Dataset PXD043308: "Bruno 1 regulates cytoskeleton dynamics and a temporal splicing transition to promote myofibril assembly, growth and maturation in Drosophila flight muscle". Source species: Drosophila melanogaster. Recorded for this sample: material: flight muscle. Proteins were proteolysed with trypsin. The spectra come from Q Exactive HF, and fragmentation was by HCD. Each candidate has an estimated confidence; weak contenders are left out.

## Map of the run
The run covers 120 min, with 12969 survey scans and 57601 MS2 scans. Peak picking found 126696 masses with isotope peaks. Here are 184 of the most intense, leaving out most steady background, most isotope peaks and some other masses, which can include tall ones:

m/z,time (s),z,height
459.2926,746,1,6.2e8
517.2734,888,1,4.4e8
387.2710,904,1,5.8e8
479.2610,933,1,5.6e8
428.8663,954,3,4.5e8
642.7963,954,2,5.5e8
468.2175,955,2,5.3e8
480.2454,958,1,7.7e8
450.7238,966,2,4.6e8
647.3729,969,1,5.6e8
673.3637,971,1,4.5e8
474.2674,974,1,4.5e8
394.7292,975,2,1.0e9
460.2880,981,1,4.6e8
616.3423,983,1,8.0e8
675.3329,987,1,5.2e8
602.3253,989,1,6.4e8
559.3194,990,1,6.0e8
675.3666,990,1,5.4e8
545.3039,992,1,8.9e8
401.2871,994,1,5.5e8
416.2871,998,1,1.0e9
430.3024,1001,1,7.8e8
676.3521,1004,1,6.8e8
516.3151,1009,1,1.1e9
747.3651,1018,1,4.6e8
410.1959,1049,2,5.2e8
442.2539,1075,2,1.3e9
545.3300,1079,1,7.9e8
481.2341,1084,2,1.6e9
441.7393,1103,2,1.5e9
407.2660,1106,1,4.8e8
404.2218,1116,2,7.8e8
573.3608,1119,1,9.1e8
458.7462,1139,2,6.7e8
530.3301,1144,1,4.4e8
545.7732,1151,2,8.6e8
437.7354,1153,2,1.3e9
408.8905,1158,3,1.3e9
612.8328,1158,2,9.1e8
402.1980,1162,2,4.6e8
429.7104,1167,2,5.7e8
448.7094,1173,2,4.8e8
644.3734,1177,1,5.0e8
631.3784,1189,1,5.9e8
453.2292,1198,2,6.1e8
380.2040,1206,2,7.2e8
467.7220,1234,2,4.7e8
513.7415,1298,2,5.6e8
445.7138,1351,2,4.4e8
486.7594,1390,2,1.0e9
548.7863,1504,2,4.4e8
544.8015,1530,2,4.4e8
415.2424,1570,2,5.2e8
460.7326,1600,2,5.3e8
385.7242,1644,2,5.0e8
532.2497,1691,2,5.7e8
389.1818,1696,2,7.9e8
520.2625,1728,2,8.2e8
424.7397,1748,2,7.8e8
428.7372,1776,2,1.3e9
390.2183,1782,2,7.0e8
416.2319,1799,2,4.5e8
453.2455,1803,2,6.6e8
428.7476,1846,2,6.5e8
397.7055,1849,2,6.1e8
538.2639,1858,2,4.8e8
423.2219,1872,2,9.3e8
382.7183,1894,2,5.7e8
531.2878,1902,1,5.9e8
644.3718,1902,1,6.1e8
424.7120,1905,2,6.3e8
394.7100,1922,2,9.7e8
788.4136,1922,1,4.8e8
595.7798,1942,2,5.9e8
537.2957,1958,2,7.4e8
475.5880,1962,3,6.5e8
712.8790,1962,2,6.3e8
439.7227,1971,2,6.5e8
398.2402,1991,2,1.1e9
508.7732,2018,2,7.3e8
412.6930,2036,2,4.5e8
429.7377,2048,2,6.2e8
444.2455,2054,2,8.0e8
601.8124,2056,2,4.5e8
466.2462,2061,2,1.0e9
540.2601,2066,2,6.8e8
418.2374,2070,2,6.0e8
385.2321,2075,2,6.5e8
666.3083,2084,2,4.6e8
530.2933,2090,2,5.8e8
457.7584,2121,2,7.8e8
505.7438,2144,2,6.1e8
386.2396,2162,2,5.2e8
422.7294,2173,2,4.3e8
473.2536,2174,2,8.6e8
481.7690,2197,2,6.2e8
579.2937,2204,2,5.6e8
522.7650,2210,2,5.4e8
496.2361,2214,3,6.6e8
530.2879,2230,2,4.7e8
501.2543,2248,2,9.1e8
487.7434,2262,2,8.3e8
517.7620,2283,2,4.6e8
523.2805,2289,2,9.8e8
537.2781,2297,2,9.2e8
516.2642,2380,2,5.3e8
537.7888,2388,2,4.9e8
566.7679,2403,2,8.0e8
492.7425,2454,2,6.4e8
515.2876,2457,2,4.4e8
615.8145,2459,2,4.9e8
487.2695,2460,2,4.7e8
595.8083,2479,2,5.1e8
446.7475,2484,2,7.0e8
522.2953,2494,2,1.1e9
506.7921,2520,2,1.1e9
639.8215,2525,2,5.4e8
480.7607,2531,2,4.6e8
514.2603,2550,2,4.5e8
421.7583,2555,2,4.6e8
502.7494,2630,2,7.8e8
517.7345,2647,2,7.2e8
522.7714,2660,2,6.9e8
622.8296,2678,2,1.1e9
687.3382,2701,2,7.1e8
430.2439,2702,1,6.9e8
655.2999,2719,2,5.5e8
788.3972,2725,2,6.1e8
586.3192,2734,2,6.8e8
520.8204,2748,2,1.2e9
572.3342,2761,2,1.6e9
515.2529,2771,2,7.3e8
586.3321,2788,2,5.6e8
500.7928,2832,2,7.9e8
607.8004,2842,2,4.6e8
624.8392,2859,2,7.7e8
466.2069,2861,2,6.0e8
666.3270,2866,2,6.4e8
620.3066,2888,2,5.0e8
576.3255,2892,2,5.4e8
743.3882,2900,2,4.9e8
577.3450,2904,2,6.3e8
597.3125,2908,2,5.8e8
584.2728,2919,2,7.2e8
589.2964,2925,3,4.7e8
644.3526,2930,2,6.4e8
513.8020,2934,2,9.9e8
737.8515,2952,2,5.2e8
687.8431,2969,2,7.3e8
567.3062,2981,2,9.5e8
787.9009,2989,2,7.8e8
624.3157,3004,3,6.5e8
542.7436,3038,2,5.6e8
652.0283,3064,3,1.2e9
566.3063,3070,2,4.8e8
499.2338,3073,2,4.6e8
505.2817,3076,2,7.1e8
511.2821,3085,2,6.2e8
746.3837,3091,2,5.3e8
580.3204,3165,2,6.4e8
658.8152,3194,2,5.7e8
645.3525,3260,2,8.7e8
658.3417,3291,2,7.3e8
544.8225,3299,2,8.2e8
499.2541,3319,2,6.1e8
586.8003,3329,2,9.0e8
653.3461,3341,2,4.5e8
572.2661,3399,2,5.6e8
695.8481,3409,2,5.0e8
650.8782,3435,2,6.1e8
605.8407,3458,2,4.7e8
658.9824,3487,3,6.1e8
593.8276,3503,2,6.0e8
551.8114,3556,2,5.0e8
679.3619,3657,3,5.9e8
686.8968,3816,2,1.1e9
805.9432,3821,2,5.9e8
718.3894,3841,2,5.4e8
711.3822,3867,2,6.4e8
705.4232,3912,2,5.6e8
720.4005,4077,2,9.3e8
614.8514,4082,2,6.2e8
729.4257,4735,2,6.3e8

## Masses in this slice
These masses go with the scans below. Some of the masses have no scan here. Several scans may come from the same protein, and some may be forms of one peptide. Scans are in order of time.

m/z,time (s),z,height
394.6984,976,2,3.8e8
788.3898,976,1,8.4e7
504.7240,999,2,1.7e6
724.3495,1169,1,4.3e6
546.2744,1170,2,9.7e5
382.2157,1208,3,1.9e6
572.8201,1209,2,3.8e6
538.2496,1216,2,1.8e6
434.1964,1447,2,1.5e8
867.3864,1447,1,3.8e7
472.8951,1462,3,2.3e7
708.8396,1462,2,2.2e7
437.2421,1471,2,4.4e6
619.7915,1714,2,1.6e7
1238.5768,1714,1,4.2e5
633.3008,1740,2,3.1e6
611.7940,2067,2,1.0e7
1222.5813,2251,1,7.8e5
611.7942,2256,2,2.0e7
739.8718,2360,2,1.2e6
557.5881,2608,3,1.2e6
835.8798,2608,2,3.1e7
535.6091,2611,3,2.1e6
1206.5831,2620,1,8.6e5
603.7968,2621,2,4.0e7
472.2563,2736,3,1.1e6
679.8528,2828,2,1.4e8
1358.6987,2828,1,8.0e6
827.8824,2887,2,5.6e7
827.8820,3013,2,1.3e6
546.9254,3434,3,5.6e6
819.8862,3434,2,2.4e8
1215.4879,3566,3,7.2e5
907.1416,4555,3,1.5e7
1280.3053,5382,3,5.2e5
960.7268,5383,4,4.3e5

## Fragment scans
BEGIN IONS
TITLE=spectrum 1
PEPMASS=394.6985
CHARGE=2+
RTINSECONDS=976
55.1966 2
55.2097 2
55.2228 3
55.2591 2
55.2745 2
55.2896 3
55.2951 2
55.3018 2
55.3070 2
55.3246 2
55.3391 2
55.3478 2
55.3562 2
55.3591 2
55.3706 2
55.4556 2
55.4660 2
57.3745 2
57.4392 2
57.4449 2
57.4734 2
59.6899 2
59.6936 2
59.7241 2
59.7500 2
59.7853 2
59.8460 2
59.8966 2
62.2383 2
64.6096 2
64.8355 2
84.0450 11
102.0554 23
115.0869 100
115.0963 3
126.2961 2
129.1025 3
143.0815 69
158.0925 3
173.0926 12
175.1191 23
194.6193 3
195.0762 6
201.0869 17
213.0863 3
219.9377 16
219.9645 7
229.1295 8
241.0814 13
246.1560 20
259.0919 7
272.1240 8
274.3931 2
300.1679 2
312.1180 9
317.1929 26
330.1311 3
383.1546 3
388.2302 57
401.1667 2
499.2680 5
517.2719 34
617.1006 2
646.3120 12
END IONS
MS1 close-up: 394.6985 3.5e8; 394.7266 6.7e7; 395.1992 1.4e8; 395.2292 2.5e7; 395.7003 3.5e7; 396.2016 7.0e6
Peptide matches:
  AAEEAAAR (0.99)
Protein: Stretchin-Mlck, isoform R (Strn-Mlck, A1ZA73)
What each peak is:
175.1191  y1
246.1560  y2
317.1929  y3
388.2302  y4
194.6193  y4^2
517.2719  y5
646.3120  y6
143.0815  b2
272.1240  b3
401.1667  b4
158.0925  y1-NH3
229.1295  y2-NH3
300.1679  y3-NH3
383.1546  b4-H2O
115.0869  a2
173.0926  internal-AE-CO
201.0869  internal-AE
241.0814  internal-EE-H2O
259.0919  internal-EE
312.1180  internal-AEE-H2O
330.1311  internal-AEE
84.0450  imm(E-H2O)
102.0554  imm(E)

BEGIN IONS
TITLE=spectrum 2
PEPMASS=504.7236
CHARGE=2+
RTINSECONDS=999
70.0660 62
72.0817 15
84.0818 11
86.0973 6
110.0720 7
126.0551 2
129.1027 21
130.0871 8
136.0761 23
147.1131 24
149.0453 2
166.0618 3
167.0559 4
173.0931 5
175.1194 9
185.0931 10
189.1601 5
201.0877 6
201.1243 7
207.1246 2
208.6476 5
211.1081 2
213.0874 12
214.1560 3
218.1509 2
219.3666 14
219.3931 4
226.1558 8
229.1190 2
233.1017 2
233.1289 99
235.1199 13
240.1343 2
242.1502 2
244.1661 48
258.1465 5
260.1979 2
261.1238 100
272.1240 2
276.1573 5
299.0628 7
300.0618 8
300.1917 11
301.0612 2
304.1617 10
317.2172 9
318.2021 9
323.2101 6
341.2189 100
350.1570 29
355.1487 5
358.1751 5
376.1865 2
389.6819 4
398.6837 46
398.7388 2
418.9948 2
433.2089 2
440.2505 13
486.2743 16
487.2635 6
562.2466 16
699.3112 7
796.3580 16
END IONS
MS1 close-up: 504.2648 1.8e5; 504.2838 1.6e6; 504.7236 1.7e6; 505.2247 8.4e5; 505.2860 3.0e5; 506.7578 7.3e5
Peptide matches:
  PDPHEEER (0.99)
Protein: Stretchin-Mlck, isoform R (Strn-Mlck, A1ZA73)
What each peak is:
175.1194  y1
304.1617  y2
433.2089  y3
562.2466  y4
699.3112  y5
350.1570  y5^2
796.3580  y6
398.6837  y6^2
213.0874  b2
389.6819  y6-H2O^2
185.0931  a2
70.0660  imm(P)
110.0720  imm(H)

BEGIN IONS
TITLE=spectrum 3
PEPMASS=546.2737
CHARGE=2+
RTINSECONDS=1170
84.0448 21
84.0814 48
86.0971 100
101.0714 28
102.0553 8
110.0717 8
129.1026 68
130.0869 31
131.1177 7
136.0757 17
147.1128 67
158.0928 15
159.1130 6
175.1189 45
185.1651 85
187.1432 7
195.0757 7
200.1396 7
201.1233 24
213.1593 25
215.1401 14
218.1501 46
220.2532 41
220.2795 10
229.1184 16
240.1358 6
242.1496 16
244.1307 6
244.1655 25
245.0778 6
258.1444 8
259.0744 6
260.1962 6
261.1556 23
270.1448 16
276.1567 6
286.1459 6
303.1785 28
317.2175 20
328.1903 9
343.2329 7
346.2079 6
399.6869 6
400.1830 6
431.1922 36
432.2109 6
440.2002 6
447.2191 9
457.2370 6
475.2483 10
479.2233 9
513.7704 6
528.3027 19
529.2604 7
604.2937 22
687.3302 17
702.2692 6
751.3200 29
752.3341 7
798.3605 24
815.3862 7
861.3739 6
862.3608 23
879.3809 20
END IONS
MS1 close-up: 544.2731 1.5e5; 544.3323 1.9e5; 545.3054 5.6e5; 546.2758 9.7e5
Peptide matches:
  VLQM(ox)EEQAK (0.99)
Protein: Stretchin-Mlck, isoform R (Strn-Mlck, A1ZA73)
What each peak is:
147.1128  y1
218.1501  y2
346.2079  y3
475.2483  y4
604.2937  y5
751.3200  y6
879.3809  y7
440.2002  y7^2
213.1593  b2
129.1026  y1-H2O
130.0869  y1-NH3
200.1396  y2-H2O
201.1233  y2-NH3
457.2370  y4-H2O
687.3302  y6-CH4SO
815.3862  y7-CH4SO
861.3739  y7-H2O
862.3608  y7-NH3
431.1922  y7-H2O^2
185.1651  a2
242.1496  internal-LQ
84.0448  imm(E-H2O)
84.0814  imm(K-NH3)
86.0971  imm(L/I)
101.0714  imm(Q)
102.0553  imm(E)

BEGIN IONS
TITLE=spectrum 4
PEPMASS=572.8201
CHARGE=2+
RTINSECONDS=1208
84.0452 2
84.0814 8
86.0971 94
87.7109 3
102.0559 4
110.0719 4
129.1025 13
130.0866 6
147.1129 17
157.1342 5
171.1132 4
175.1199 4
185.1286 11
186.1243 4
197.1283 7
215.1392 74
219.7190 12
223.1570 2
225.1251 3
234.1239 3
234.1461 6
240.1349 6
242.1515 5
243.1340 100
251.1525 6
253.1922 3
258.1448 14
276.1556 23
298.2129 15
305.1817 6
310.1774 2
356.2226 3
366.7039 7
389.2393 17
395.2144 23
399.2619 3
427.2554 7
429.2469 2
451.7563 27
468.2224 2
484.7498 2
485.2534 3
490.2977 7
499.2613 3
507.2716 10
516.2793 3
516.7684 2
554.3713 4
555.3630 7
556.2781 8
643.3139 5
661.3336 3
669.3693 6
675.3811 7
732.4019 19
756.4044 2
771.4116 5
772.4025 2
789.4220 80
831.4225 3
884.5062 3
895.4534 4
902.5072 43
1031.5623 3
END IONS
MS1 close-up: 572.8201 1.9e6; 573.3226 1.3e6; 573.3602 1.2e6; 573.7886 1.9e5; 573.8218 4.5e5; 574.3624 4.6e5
Peptide matches:
  LEIGGGQK(cam)ASK (0.90)
Protein: Stretchin-Mlck, isoform R (Strn-Mlck, A1ZA73)
What each peak is:
147.1129  y1
234.1461  y2
305.1817  y3
490.2977  y4
675.3811  y6
732.4019  y7
366.7039  y7^2
789.4220  y8
395.2144  y8^2
902.5072  y9
451.7563  y9^2
516.2793  y10^2
243.1340  b2
356.2226  b3
129.1025  y1-H2O
130.0866  y1-NH3
771.4116  y8-H2O
772.4025  y8-NH3
507.2716  y10-H2O^2
225.1251  b2-H2O
215.1392  a2
171.1132  internal-IG
84.0452  imm(E-H2O)
84.0814  imm(K-NH3)
86.0971  imm(L/I)
102.0559  imm(E)

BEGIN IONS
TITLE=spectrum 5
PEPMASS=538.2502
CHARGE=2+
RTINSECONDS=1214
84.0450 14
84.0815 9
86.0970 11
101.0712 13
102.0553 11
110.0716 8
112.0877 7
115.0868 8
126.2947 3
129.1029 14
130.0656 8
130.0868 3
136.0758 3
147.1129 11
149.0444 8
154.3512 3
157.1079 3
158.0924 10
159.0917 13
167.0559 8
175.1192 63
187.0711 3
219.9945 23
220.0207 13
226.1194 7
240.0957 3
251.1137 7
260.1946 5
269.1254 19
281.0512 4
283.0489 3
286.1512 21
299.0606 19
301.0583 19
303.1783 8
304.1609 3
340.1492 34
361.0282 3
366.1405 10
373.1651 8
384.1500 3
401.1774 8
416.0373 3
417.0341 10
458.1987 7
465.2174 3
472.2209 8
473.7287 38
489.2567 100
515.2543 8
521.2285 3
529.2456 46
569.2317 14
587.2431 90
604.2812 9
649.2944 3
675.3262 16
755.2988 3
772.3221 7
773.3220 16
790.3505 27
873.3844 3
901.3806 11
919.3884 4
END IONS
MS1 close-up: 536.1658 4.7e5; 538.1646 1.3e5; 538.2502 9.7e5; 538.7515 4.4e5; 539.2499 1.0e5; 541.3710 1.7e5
Peptide matches:
  ERDADWQR (0.99)
Protein: Stretchin-Mlck, isoform R (Strn-Mlck, A1ZA73)
What each peak is:
175.1192  y1
303.1783  y2
489.2567  y3
604.2812  y4
675.3262  y5
790.3505  y6
473.7287  y7^2
286.1512  b2
401.1774  b3
472.2209  b4
587.2431  b5
773.3220  b6
901.3806  b7
157.1079  y1-H2O
158.0924  y1-NH3
465.2174  y7-NH3^2
269.1254  b2-NH3
384.1500  b3-NH3
569.2317  b5-H2O
102.0553  a1
873.3844  a7
529.2456  p-H2O^2
187.0711  internal-DA
458.1987  internal-RDAD
84.0450  imm(E-H2O)
101.0712  imm(Q)
112.0877  imm(R-NH3)
159.0917  imm(W)

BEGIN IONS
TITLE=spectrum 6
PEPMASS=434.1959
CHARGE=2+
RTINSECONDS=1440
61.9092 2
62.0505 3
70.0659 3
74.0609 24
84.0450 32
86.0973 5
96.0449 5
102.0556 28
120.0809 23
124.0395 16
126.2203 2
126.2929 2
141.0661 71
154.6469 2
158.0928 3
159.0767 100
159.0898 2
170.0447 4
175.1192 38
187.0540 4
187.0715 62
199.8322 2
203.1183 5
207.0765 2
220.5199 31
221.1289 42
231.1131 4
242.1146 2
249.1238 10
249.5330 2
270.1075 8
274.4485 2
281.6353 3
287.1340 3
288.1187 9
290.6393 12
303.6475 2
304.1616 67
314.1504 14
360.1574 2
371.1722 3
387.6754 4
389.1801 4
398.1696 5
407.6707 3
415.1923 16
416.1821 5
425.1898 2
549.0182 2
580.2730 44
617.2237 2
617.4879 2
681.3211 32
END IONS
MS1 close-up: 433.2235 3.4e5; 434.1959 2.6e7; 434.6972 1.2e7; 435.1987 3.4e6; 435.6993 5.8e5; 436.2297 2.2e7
Peptide matches:
  GETFEER (0.90)
Protein: Stretchin-Mlck, isoform R (Strn-Mlck, A1ZA73)
What each peak is:
175.1192  y1
304.1616  y2
580.2730  y4
290.6393  y4^2
681.3211  y5
187.0715  b2
288.1187  b3
158.0928  y1-NH3
287.1340  y2-NH3
415.1923  y3-H2O
416.1821  y3-NH3
281.6353  y4-H2O^2
270.1075  b3-H2O
159.0767  a2
425.1898  p-H2O^2
221.1289  internal-TF-CO
231.1131  internal-TF-H2O
249.1238  internal-TF
74.0609  imm(T)
84.0450  imm(E-H2O)
102.0556  imm(E)
120.0809  imm(F)

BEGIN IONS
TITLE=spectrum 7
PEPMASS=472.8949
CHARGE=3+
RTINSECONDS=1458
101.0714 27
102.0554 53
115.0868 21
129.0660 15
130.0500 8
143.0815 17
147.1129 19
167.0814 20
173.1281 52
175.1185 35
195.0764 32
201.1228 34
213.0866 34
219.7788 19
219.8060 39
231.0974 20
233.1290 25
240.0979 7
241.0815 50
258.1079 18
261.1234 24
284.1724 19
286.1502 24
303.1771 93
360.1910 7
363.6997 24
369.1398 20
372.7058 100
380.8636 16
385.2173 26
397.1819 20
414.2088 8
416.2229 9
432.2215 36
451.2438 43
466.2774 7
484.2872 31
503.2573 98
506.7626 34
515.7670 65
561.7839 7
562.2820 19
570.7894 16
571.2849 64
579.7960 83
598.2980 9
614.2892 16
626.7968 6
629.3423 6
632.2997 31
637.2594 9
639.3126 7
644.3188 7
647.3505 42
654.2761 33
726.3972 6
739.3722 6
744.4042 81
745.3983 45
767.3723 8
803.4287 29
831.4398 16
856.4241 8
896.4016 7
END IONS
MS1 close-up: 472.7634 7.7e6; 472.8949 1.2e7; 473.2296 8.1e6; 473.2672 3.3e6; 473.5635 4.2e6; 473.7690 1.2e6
Peptide matches:
  EEQERLEAEQR (0.99)
Protein: Stretchin-Mlck, isoform R (Strn-Mlck, A1ZA73)
What each peak is:
175.1185  y1
303.1771  y2
432.2215  y3
503.2573  y4
632.2997  y5
451.2438  y7^2
515.7670  y8^2
579.7960  y9^2
644.3188  y10^2
286.1502  y2-NH3
414.2088  y3-H2O
614.2892  y5-H2O
506.7626  y8-H2O^2
570.7894  y9-H2O^2
571.2849  y9-NH3^2
241.0815  b2-H2O
369.1398  b3-H2O
767.3723  b6-H2O
102.0554  a1
231.0974  a2
240.0979  internal-EQ-H2O
258.1079  internal-EQ
101.0714  imm(Q)
Probably mixed in: ISPYVTHK (2+), giving y1 147.1129, b2 201.1228, y2 284.1724, y3 385.2173, y4 484.2872, y5 647.3505, y6 744.4042, y7 831.4398

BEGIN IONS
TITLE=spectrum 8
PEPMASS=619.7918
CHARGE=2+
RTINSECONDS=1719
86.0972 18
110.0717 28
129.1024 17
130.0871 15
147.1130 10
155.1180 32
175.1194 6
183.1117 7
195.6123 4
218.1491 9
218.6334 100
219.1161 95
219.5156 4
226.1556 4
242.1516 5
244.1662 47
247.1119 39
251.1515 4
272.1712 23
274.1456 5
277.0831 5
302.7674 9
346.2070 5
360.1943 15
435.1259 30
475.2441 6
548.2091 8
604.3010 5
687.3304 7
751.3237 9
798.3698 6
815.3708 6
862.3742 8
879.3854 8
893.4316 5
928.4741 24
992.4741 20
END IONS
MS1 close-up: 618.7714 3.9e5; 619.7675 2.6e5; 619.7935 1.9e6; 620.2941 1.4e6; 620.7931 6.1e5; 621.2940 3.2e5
Against scan 3, this peptide measures about 147.04 Da heavier. The peaks in common include scan 3's y1, y2, y3, y4, y5, y6 and y7. Shifted by that mass: that scan's b2 to 360.1943 (b3 here).
Peptide matches:
  M(ox)VLQM(ox)EEQAK (0.99)
Protein: Stretchin-Mlck, isoform R (Strn-Mlck, A1ZA73)
What each peak is:
147.1130  y1
218.1491  y2
346.2070  y3
475.2441  y4
604.3010  y5
751.3237  y6
879.3854  y7
992.4741  y8
247.1119  b2
360.1943  b3
129.1024  y1-H2O
130.0871  y1-NH3
687.3304  y6-CH4SO
862.3742  y7-NH3
928.4741  y8-CH4SO
183.1117  b2-CH4SO
219.1161  a2
242.1516  internal-LQ
277.0831  internal-M(ox)E
86.0972  imm(L/I)

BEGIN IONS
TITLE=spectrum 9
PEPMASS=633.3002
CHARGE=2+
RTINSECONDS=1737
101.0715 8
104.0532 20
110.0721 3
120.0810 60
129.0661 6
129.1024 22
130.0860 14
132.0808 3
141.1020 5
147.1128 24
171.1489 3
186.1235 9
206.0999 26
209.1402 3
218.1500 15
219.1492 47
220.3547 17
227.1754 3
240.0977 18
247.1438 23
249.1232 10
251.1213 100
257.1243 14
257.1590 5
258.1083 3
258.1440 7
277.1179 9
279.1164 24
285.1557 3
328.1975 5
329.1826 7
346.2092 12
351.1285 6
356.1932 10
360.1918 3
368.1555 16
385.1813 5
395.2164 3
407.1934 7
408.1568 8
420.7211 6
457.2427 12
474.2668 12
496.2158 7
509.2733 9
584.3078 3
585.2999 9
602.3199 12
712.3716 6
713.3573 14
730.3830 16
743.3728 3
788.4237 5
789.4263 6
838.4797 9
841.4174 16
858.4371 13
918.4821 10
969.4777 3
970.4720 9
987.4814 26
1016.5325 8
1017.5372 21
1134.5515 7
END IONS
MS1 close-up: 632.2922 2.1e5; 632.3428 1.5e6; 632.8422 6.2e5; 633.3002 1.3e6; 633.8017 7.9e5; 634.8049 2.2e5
Peptide matches:
  MFEQQQQQAK (0.99)
Protein: Stretchin-Mlck, isoform R (Strn-Mlck, A1ZA73)
What each peak is:
147.1128  y1
218.1500  y2
346.2092  y3
474.2668  y4
602.3199  y5
730.3830  y6
858.4371  y7
987.4814  y8
1134.5515  y9
279.1164  b2
408.1568  b3
129.1024  y1-H2O
130.0860  y1-NH3
328.1975  y3-H2O
329.1826  y3-NH3
457.2427  y4-NH3
585.2999  y5-NH3
713.3573  y6-NH3
841.4174  y7-NH3
969.4777  y8-H2O
970.4720  y8-NH3
251.1213  a2
240.0977  internal-EQ-H2O
249.1232  internal-FE-CO
257.1243  internal-QQ
258.1083  internal-EQ
277.1179  internal-FE
385.1813  internal-QQQ
101.0715  imm(Q)
104.0532  imm(M)
120.0810  imm(F)

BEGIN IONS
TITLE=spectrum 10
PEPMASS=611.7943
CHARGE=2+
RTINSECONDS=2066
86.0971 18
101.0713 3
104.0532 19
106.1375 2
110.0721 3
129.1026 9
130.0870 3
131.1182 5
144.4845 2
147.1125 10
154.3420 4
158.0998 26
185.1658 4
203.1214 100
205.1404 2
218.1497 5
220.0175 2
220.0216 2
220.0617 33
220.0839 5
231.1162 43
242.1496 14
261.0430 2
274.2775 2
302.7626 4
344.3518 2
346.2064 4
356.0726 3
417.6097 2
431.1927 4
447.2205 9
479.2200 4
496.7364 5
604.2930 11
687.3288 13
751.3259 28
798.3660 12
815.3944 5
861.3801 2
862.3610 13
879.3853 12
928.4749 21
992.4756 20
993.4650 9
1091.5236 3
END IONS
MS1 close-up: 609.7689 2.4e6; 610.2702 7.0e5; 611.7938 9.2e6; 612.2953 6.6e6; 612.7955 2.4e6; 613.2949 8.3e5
Against scan 8, the neutral mass is about 15.99 Da lighter. The peaks in common include that scan's y1, y2, y3, y5, y6, y7 and y8. Shifted by that mass: scan 8's b2 to 231.1162.
Peptide matches:
  MVLQM(ox)EEQAK (0.99)
Protein: Stretchin-Mlck, isoform R (Strn-Mlck, A1ZA73)
What each peak is:
147.1125  y1
218.1497  y2
346.2064  y3
604.2930  y5
751.3259  y6
879.3853  y7
992.4756  y8
496.7364  y8^2
1091.5236  y9
231.1162  b2
129.1026  y1-H2O
130.0870  y1-NH3
687.3288  y6-CH4SO
861.3801  y7-H2O
862.3610  y7-NH3
431.1927  y7-H2O^2
928.4749  y8-CH4SO
203.1214  a2
242.1496  internal-LQ
86.0971  imm(L/I)
101.0713  imm(Q)
104.0532  imm(M)

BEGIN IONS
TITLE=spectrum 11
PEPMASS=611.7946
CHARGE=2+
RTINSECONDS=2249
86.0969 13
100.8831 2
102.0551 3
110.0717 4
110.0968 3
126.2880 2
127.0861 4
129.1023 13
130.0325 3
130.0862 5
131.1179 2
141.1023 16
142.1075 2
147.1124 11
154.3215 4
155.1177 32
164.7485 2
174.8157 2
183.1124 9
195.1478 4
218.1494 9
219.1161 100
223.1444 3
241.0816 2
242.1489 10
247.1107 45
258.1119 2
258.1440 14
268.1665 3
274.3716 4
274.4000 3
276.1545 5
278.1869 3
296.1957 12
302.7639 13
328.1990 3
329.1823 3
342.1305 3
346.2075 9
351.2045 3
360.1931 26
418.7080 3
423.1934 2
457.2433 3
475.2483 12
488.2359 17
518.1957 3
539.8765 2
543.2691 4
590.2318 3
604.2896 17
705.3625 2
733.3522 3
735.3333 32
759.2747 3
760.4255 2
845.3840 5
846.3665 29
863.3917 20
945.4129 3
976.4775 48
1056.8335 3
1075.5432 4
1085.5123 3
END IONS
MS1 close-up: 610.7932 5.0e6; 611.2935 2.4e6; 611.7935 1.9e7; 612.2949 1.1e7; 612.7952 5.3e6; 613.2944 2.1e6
Same precursor as scan 10, but 3 min later. A modification may sit on another residue here, which would move the fragments between the two sites. Recurring here: scan 10's y1, y2, y3 and y5.
Peptide matches:
  M(ox)VLQMEEQAK (0.99)
Protein: Stretchin-Mlck, isoform R (Strn-Mlck, A1ZA73)
What each peak is:
147.1124  y1
218.1494  y2
346.2075  y3
475.2483  y4
604.2896  y5
735.3333  y6
863.3917  y7
976.4775  y8
1075.5432  y9
247.1107  b2
360.1931  b3
129.1023  y1-H2O
130.0862  y1-NH3
328.1990  y3-H2O
329.1823  y3-NH3
457.2433  y4-H2O
845.3840  y7-H2O
846.3665  y7-NH3
423.1934  y7-H2O^2
183.1124  b2-CH4SO
296.1957  b3-CH4SO
219.1161  a2
242.1489  internal-LQ
86.0969  imm(L/I)
102.0551  imm(E)

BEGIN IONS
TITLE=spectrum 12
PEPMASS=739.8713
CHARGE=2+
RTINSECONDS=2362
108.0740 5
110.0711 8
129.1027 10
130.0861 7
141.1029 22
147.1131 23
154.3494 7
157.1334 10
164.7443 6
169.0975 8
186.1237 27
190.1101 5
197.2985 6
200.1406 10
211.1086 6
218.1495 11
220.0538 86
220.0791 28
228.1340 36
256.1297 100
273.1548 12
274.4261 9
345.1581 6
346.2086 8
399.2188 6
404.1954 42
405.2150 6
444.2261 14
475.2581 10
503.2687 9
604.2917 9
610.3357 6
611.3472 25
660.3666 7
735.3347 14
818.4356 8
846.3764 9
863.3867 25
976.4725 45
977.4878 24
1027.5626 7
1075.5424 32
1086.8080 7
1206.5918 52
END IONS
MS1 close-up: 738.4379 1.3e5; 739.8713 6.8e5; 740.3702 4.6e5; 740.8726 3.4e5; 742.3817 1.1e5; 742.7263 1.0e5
Relative to scan 8, the neutral mass is about 240.16 Da heavier. The peaks in common include that scan's y1, y2, y3 and y5.
Peptide matches:
  SK(cam)MVLQMEEQAK (0.60)
  (cam)-SKMVLQMEEQAK (0.15)
Localization is not certain.
Protein: Stretchin-Mlck, isoform R (Strn-Mlck, A1ZA73), if the peptide is right
What each peak is (top candidate):
147.1131  y1
218.1495  y2
346.2086  y3
475.2581  y4
604.2917  y5
735.3347  y6
863.3867  y7
976.4725  y8
1075.5424  y9
1206.5918  y10
273.1548  b2
404.1954  b3
503.2687  b4
129.1027  y1-H2O
130.0861  y1-NH3
200.1406  y2-H2O
846.3764  y7-NH3
256.1297  b2-NH3

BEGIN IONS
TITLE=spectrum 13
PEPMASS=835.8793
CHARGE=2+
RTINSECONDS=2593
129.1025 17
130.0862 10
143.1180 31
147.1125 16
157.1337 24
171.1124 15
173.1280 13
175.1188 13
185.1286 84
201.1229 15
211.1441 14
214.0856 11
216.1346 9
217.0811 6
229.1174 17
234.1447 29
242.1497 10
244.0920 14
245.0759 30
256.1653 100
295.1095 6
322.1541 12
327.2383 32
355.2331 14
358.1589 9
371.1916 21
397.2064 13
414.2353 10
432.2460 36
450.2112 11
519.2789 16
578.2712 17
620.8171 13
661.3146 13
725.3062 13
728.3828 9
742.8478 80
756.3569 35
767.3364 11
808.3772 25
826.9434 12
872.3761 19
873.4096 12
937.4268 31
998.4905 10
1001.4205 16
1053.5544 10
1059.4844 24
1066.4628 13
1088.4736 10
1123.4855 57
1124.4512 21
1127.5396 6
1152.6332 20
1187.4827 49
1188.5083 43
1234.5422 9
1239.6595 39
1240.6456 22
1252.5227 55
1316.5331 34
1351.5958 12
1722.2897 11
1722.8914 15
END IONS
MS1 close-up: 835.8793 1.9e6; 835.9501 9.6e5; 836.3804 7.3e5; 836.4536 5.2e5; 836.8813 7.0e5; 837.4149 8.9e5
Peptide matches:
  IAAVEGEEFM(ox)QQM(ox)R (0.99)
Protein: Stretchin-Mlck, isoform R (Strn-Mlck, A1ZA73)
What each peak is:
175.1188  y1
322.1541  y2
450.2112  y3
578.2712  y4
725.3062  y5
872.3761  y6
1001.4205  y7
1187.4827  y9
1316.5331  y10
185.1286  b2
256.1653  b3
355.2331  b4
808.3772  y6-CH4SO
1066.4628  y8-CH4SO
1123.4855  y9-CH4SO
1252.5227  y10-CH4SO
1351.5958  y11-CH4SO
157.1337  a2
327.2383  a4
242.1497  internal-AAV
371.1916  internal-AAVE
Probably mixed in: TVEELRPEVVSPTSK (2+), giving y1 147.1125, b2 201.1229, y2 234.1447, y4 432.2460, y5 519.2789, b9 1053.5544, b11 1239.6595

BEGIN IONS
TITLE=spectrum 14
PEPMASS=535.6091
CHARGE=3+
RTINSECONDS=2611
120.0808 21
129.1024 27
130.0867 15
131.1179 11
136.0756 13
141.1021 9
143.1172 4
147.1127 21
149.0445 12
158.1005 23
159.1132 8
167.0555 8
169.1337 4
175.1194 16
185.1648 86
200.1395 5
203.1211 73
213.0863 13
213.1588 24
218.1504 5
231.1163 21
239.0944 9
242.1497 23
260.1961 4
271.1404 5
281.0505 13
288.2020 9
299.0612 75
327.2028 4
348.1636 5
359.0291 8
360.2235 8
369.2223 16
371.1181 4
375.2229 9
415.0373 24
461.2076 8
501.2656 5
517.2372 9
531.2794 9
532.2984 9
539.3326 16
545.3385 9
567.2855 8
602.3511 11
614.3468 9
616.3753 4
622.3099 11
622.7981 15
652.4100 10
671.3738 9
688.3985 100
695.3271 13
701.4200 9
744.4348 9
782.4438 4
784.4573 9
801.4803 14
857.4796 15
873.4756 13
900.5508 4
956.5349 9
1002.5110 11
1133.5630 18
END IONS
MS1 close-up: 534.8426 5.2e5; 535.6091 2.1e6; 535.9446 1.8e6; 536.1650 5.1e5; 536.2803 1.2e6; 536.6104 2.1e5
Relative to scan 10, this peptide measures about 382.23 Da heavier. The peaks in common include that scan's b2, y1 and y2. Shifted by that mass: scan 10's y6 to 1133.5630 (y10 here).
Peptide matches:
  MVLQMEEQAK(cam)AAAK (0.90)
Protein: Stretchin-Mlck, isoform R (Strn-Mlck, A1ZA73)
What each peak is:
147.1127  y1
218.1504  y2
360.2235  y4
545.3385  y5
616.3753  y6
744.4348  y7
873.4756  y8
1002.5110  y9
1133.5630  y10
567.2855  y10^2
231.1163  b2
129.1024  y1-H2O
130.0867  y1-NH3
200.1395  y2-H2O
622.3099  y11-H2O^2
622.7981  y11-NH3^2
203.1211  a2

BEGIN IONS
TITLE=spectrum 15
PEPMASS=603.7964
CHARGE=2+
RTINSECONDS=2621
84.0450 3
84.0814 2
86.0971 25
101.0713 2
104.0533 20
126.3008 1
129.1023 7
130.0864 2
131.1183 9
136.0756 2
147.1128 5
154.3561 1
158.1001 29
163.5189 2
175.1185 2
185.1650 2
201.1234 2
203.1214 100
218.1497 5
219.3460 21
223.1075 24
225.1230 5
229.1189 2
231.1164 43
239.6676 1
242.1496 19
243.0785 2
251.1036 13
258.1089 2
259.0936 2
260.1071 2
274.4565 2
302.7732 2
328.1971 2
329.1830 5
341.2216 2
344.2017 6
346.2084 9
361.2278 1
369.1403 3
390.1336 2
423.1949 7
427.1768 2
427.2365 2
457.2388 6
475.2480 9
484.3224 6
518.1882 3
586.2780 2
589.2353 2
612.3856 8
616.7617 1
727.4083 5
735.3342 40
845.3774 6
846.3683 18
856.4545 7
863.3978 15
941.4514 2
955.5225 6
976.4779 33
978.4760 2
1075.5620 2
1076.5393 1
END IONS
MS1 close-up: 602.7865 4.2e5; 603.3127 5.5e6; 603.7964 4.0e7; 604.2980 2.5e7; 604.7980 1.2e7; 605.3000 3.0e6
Compared with scan 10, this peptide measures about 16.00 Da lighter. The peaks in common include that scan's b2, y1, y2 and y3. Moved by the same mass: scan 10's y6 to 735.3342, y7 to 863.3978, y8 to 976.4779.
Peptide matches:
  MVLQMEEQAK (0.99)
Protein: Stretchin-Mlck, isoform R (Strn-Mlck, A1ZA73)
What each peak is:
147.1128  y1
218.1497  y2
346.2084  y3
475.2480  y4
735.3342  y6
863.3978  y7
976.4779  y8
231.1164  b2
344.2017  b3
129.1023  y1-H2O
130.0864  y1-NH3
201.1234  y2-NH3
328.1971  y3-H2O
329.1830  y3-NH3
457.2388  y4-H2O
845.3774  y7-H2O
846.3683  y7-NH3
423.1949  y7-H2O^2
586.2780  b5-NH3
203.1214  a2
242.1496  internal-LQ
258.1089  internal-EQ
259.0936  internal-EE
260.1071  internal-QM
390.1336  internal-MEE
518.1882  internal-QMEE
84.0450  imm(E-H2O)
84.0814  imm(K-NH3)
86.0971  imm(L/I)
101.0713  imm(Q)
104.0533  imm(M)

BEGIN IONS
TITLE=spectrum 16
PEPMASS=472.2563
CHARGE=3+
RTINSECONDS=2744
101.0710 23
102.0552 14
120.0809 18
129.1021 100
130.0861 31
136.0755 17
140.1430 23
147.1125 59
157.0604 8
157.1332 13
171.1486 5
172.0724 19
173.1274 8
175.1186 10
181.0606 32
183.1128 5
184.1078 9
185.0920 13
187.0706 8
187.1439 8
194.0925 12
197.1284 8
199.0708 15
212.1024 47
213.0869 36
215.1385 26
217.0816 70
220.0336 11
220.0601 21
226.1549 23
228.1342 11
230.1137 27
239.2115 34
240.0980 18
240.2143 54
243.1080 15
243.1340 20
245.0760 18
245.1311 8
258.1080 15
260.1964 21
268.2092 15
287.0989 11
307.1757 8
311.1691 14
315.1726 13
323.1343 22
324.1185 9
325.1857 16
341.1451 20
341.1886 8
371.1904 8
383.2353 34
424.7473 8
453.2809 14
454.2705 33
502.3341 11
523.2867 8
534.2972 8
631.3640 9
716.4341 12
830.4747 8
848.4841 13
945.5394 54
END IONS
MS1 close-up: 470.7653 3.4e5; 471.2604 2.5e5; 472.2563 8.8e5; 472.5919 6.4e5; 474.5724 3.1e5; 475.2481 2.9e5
Peptide matches:
  DEPKPPSIQYIK (0.90)
Protein: Stretchin-Mlck, isoform R (Strn-Mlck, A1ZA73)
What each peak is:
147.1125  y1
260.1964  y2
848.4841  y7
424.7473  y7^2
945.5394  y8
245.0760  b2
129.1021  y1-H2O
130.0861  y1-NH3
830.4747  y7-H2O
324.1185  b3-H2O
217.0816  a2
523.2867  internal-PPSIQ
101.0710  imm(Q)
102.0552  imm(E)
136.0755  imm(Y)

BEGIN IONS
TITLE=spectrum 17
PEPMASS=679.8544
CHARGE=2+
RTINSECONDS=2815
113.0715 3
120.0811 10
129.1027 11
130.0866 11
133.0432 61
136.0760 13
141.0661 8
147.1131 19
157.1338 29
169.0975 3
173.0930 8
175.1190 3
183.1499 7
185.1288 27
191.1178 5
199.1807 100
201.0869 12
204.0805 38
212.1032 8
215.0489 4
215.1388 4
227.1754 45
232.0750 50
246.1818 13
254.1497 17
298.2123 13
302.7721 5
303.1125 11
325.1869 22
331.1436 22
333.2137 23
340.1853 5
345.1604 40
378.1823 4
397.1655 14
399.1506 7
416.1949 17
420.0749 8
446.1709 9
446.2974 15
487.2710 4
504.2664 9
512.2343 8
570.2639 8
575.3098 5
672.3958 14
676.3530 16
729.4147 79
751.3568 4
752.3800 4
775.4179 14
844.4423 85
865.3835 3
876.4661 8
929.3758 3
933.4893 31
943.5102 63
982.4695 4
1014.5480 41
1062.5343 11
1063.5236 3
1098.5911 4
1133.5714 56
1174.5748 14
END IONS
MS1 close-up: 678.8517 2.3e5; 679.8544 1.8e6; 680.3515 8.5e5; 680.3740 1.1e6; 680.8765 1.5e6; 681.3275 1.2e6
Peptide matches:
  LAC(cam)AVDGPELSVK (0.99)
Protein: Stretchin-Mlck, isoform R (Strn-Mlck, A1ZA73)
What each peak is:
147.1131  y1
246.1818  y2
333.2137  y3
446.2974  y4
672.3958  y6
729.4147  y7
844.4423  y8
943.5102  y9
1014.5480  y10
1174.5748  y11
185.1288  b2
345.1604  b3
416.1949  b4
129.1027  y1-H2O
130.0866  y1-NH3
157.1338  a2
204.0805  internal-AC(cam)-CO
232.0750  internal-AC(cam)
303.1125  internal-AC(cam)A
331.1436  internal-C(cam)AV
340.1853  internal-PEL
399.1506  internal-DGPE
446.1709  internal-C(cam)AVD
133.0432  imm(C(cam))
Probably mixed in: LIAEGTVTAEEVK (2+), giving b2 227.1754, b3 298.2123, y4 504.2664, y6 676.3530, y7 775.4179, y8 876.4661, y9 933.4893, y10 1062.5343, y11 1133.5714

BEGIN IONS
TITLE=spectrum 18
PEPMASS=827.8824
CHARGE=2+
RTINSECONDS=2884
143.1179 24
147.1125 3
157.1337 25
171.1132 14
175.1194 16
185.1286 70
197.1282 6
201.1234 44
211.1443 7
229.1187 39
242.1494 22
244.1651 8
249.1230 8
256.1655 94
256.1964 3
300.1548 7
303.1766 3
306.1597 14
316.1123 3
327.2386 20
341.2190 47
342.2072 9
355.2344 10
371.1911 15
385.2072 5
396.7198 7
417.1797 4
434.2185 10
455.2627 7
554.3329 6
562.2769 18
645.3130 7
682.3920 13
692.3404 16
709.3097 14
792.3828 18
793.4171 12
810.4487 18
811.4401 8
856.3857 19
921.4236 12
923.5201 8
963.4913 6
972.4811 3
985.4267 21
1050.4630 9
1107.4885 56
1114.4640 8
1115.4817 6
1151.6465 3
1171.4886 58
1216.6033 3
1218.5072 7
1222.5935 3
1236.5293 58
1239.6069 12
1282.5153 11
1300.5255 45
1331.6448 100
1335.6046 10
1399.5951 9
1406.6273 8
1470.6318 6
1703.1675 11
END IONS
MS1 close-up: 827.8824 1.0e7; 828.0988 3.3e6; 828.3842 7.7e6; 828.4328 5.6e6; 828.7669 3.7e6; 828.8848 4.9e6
Relative to scan 13, this peptide measures about 15.99 Da lighter. The peaks in common include scan 13's b2, b3, b4 and y1. Moved by the same mass: scan 13's y2 to 306.1597, y3 to 434.2185, y4 to 562.2769, y5 to 709.3097, y6 to 856.3857.
Peptide matches:
  IAAVEGEEFM(ox)QQMR (0.99)
Protein: Stretchin-Mlck, isoform R (Strn-Mlck, A1ZA73)
What each peak is:
175.1194  y1
306.1597  y2
434.2185  y3
562.2769  y4
709.3097  y5
856.3857  y6
985.4267  y7
1114.4640  y8
1171.4886  y9
1300.5255  y10
1399.5951  y11
1470.6318  y12
185.1286  b2
256.1655  b3
355.2344  b4
645.3130  y5-CH4SO
792.3828  y6-CH4SO
921.4236  y7-CH4SO
1050.4630  y8-CH4SO
1107.4885  y9-CH4SO
1236.5293  y10-CH4SO
1282.5153  y10-H2O
1335.6046  y11-CH4SO
157.1337  a2
327.2386  a4
242.1494  internal-AAV
300.1548  internal-AVE
316.1123  internal-EGE
371.1911  internal-AAVE

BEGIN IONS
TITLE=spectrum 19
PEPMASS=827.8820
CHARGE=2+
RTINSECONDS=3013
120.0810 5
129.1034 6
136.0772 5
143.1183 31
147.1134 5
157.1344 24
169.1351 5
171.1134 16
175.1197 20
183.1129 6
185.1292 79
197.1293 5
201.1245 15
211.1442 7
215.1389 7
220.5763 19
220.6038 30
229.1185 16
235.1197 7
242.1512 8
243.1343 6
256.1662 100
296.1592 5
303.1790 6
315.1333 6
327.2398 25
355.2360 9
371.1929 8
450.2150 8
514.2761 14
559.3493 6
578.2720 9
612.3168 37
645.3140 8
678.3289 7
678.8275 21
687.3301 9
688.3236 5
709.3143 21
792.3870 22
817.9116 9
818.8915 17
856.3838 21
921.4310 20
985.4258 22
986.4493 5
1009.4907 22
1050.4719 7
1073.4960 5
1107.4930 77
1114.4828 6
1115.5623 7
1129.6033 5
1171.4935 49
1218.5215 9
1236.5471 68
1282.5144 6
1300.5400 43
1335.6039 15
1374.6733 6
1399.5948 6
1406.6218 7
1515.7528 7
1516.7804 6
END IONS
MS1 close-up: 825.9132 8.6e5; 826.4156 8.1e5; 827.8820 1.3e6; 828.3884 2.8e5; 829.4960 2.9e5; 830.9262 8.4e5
The same precursor as scan 18, but 2 min later. A modification may sit on another residue here, which would move the fragments between the two sites. Recurring here: scan 18's b4, y1, y5, y6, y7, y9, y10 and y11.
Peptide matches:
  IAAVEGEEFMQQM(ox)R (0.98)
Protein: Stretchin-Mlck, isoform R (Strn-Mlck, A1ZA73)
What each peak is:
175.1197  y1
450.2150  y3
578.2720  y4
709.3143  y5
856.3838  y6
985.4258  y7
1171.4935  y9
1300.5400  y10
1399.5948  y11
185.1292  b2
256.1662  b3
355.2360  b4
514.2761  y4-CH4SO
645.3140  y5-CH4SO
792.3870  y6-CH4SO
921.4310  y7-CH4SO
1050.4719  y8-CH4SO
1107.4930  y9-CH4SO
1282.5144  y10-H2O
1335.6039  y11-CH4SO
157.1344  a2
327.2398  a4
143.1183  internal-AV-CO
171.1134  internal-AV
201.1245  internal-VE-CO
229.1185  internal-VE
242.1512  internal-AAV
371.1929  internal-AAVE
120.0810  imm(F)

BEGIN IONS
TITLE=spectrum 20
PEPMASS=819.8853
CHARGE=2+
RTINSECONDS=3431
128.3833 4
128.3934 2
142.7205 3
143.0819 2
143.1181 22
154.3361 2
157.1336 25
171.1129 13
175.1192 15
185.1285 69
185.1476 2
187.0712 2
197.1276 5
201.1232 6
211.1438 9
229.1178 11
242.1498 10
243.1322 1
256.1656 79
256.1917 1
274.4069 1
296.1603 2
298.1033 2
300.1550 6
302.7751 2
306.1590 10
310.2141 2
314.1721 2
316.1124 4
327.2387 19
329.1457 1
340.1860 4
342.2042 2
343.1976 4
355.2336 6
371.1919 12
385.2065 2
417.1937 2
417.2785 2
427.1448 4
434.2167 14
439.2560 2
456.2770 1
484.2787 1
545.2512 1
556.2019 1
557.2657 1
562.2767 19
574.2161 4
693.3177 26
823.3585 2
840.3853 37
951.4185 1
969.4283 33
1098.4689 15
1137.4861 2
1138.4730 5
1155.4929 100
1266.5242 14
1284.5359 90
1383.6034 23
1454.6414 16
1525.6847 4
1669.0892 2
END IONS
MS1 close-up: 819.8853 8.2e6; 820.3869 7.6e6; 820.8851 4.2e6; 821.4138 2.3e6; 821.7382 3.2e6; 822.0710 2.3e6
Against scan 19, this peptide measures about 15.99 Da lighter. The peaks in common include that scan's b2, b3, b4 and y1. Moved by the same mass: that scan's y3 to 434.2167, y4 to 562.2767, y5 to 693.3177, y6 to 840.3853, y7 to 969.4283.
Peptide matches:
  IAAVEGEEFMQQMR (0.99)
Protein: Stretchin-Mlck, isoform R (Strn-Mlck, A1ZA73)
What each peak is:
175.1192  y1
306.1590  y2
434.2167  y3
562.2767  y4
693.3177  y5
840.3853  y6
969.4283  y7
1098.4689  y8
1155.4929  y9
1284.5359  y10
1383.6034  y11
1454.6414  y12
1525.6847  y13
185.1285  b2
256.1656  b3
355.2336  b4
484.2787  b5
417.1937  y3-NH3
545.2512  y4-NH3
823.3585  y6-NH3
951.4185  y7-H2O
1137.4861  y9-H2O
1138.4730  y9-NH3
1266.5242  y10-H2O
157.1336  a2
327.2387  a4
143.0819  internal-AA
143.1181  internal-AV-CO
171.1129  internal-AV
187.0712  internal-EG
201.1232  internal-VE-CO
229.1178  internal-VE
242.1498  internal-AAV
298.1033  internal-EGE-H2O
300.1550  internal-AVE
316.1124  internal-EGE
371.1919  internal-AAVE

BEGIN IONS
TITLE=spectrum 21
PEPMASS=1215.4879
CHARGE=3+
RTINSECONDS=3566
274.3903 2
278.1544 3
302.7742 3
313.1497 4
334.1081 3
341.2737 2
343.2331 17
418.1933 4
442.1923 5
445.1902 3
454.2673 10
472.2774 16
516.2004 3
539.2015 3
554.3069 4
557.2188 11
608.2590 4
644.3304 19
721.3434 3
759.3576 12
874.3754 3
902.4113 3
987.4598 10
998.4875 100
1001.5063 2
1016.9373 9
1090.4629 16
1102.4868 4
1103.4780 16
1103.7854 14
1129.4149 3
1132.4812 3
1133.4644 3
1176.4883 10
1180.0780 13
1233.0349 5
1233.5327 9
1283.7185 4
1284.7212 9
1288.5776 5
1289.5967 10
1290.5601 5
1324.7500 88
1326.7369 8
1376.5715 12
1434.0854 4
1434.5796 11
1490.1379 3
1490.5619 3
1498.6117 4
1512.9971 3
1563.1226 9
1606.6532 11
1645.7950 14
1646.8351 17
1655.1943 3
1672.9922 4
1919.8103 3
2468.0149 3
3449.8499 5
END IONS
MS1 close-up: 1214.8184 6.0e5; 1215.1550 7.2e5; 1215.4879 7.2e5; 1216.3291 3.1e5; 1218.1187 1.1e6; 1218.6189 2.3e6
Peptide matches:
  DMSPSGAEDGDDLGDFGGDDREDSVDLDDGDEPVK via the M+3 peak (0.99)
Protein: Stretchin-Mlck, isoform R (Strn-Mlck, A1ZA73)
What each peak is:
343.2331  y3
472.2774  y4
644.3304  y6
759.3576  y7
874.3754  y8
987.4598  y9
1102.4868  y10
1288.5776  y12
902.4113  y16^2
1016.9373  y19^2
1090.4629  y20^2
1176.4883  y22^2
1233.0349  y23^2
1290.5601  y24^2
1376.5715  y26^2
1434.0854  y27^2
1498.6117  y28^2
334.1081  b3
454.2673  y4-H2O
1490.5619  b29-H2O^2
313.1497  internal-PSGA
442.1923  internal-PSGAE
557.2188  internal-PSGAED
1233.5327  y23^2 iso1
1434.5796  y27^2 iso1

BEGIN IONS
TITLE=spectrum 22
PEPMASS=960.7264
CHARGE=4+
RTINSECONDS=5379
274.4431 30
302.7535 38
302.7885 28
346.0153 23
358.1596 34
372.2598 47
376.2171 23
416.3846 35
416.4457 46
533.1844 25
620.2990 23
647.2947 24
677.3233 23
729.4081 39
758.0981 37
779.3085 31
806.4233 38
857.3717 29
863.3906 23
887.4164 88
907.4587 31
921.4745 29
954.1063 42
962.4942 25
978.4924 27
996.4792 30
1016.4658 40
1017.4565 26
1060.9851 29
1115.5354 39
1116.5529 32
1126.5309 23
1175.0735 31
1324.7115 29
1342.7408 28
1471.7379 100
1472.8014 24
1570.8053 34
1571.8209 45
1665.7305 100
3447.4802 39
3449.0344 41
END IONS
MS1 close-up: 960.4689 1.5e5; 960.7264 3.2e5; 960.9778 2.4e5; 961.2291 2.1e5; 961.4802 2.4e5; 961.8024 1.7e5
Peptide matches:
  AAVMDVSNVEVIYVVEEYEEVEEEEIIEEVKPK via the M+1 peak (0.90)
Protein: Stretchin-Mlck, isoform R (Strn-Mlck, A1ZA73)
What each peak is:
372.2598  y3
729.4081  y6
1471.7379  y12
1570.8053  y13
996.4792  y16^2
1060.9851  y17^2
1175.0735  y19^2
887.4164  b9
1016.4658  b10
1115.5354  b11
1571.8209  b15-H2O
358.1596  internal-VEE
376.2171  internal-VIY

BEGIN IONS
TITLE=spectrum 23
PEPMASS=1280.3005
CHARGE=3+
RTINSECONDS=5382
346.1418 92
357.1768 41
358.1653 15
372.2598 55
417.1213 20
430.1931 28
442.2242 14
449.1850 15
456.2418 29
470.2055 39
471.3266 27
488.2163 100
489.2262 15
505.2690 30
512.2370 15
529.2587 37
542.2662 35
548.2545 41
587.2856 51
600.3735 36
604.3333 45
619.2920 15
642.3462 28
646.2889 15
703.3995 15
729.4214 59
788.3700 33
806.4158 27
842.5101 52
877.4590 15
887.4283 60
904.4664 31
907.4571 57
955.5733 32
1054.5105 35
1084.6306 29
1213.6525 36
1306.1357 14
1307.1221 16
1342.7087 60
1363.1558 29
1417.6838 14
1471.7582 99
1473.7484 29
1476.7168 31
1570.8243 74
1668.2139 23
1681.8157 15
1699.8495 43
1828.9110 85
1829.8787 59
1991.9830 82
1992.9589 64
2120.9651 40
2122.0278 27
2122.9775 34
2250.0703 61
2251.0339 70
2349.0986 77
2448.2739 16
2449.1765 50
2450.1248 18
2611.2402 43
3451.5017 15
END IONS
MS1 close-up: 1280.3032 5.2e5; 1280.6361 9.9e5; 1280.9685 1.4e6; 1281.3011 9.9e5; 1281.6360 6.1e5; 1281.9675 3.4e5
Peptide matches:
  AAVMDVSNVEVIYVVEEYEEVEEEEIIEEVKPK (0.98)
Protein: Stretchin-Mlck, isoform R (Strn-Mlck, A1ZA73)
What each peak is:
372.2598  y3
471.3266  y4
600.3735  y5
729.4214  y6
842.5101  y7
955.5733  y8
1084.6306  y9
1213.6525  y10
1342.7087  y11
1471.7582  y12
1570.8243  y13
1699.8495  y14
1828.9110  y15
1991.9830  y16
2250.0703  y18
2349.0986  y19
2611.2402  y21
1306.1357  y21^2
1476.7168  y24^2
488.2163  b5
587.2856  b6
788.3700  b8
887.4283  b9
470.2055  b5-H2O
1473.7484  b14-NH3
1829.8787  b17-H2O
1992.9589  b18-H2O
2122.0278  b19-H2O
2122.9775  b19-NH3
2251.0339  b20-H2O
346.1418  internal-VMD
430.1931  internal-SNVE
505.2690  internal-EVIY

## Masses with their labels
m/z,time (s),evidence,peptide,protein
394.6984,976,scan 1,AAEEAAAR,Strn-Mlck
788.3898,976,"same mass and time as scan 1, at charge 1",AAEEAAAR,Strn-Mlck
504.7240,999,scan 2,PDPHEEER,Strn-Mlck
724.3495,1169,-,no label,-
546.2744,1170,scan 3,VLQM(ox)EEQAK,Strn-Mlck
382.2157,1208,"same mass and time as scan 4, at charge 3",LEIGGGQK(cam)ASK,Strn-Mlck
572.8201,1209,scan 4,LEIGGGQK(cam)ASK,Strn-Mlck
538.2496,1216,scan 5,ERDADWQR,Strn-Mlck
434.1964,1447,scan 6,GETFEER,Strn-Mlck
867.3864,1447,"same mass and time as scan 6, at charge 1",GETFEER,Strn-Mlck
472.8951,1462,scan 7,EEQERLEAEQR,Strn-Mlck
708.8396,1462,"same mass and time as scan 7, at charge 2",EEQERLEAEQR,Strn-Mlck
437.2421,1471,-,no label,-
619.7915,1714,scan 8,M(ox)VLQM(ox)EEQAK,Strn-Mlck
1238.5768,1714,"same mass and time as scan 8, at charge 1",M(ox)VLQM(ox)EEQAK,Strn-Mlck
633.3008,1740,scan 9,MFEQQQQQAK,Strn-Mlck
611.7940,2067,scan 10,MVLQM(ox)EEQAK,Strn-Mlck
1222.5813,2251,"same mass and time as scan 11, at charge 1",M(ox)VLQMEEQAK,Strn-Mlck
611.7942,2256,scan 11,M(ox)VLQMEEQAK,Strn-Mlck
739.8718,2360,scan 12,SK(cam)MVLQMEEQAK (uncertain),"Strn-Mlck, if the peptide is right"
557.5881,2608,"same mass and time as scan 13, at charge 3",IAAVEGEEFM(ox)QQM(ox)R,Strn-Mlck
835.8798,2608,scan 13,IAAVEGEEFM(ox)QQM(ox)R,Strn-Mlck
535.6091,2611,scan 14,MVLQMEEQAK(cam)AAAK,Strn-Mlck
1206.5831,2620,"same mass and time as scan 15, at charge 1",MVLQMEEQAK,Strn-Mlck
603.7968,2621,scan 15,MVLQMEEQAK,Strn-Mlck
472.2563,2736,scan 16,DEPKPPSIQYIK,Strn-Mlck
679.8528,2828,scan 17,LAC(cam)AVDGPELSVK,Strn-Mlck
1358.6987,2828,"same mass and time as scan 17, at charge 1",LAC(cam)AVDGPELSVK,Strn-Mlck
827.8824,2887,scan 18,IAAVEGEEFM(ox)QQMR,Strn-Mlck
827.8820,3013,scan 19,IAAVEGEEFMQQM(ox)R,Strn-Mlck
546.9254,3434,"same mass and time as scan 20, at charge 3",IAAVEGEEFMQQMR,Strn-Mlck
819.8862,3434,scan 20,IAAVEGEEFMQQMR,Strn-Mlck
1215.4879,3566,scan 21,DMSPSGAEDGDDLGDFGGDDREDSVDLDDGDEPVK via the M+3 peak,Strn-Mlck
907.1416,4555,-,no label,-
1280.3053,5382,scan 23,AAVMDVSNVEVIYVVEEYEEVEEEEIIEEVKPK,Strn-Mlck
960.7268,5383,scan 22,AAVMDVSNVEVIYVVEEYEEVEEEEIIEEVKPK via the M+1 peak,Strn-Mlck

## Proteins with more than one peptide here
- Scans 1, 2, 3, 4, 5, 6, 7, 8, 9, 10, 11, 13, 14, 15, 16, 17, 18, 19, 20, 21, 22 and 23: 15 peptides of Stretchin-Mlck, isoform R (Strn-Mlck, A1ZA73). These scans cover residues 139-171, 190-224, 250-260, 262-271, 279-300, 305-311, 320-330, 405-412, 416-429, 441-448, 475-487 and 550-561 of its 1918 residues. Scan 12 may belong here too.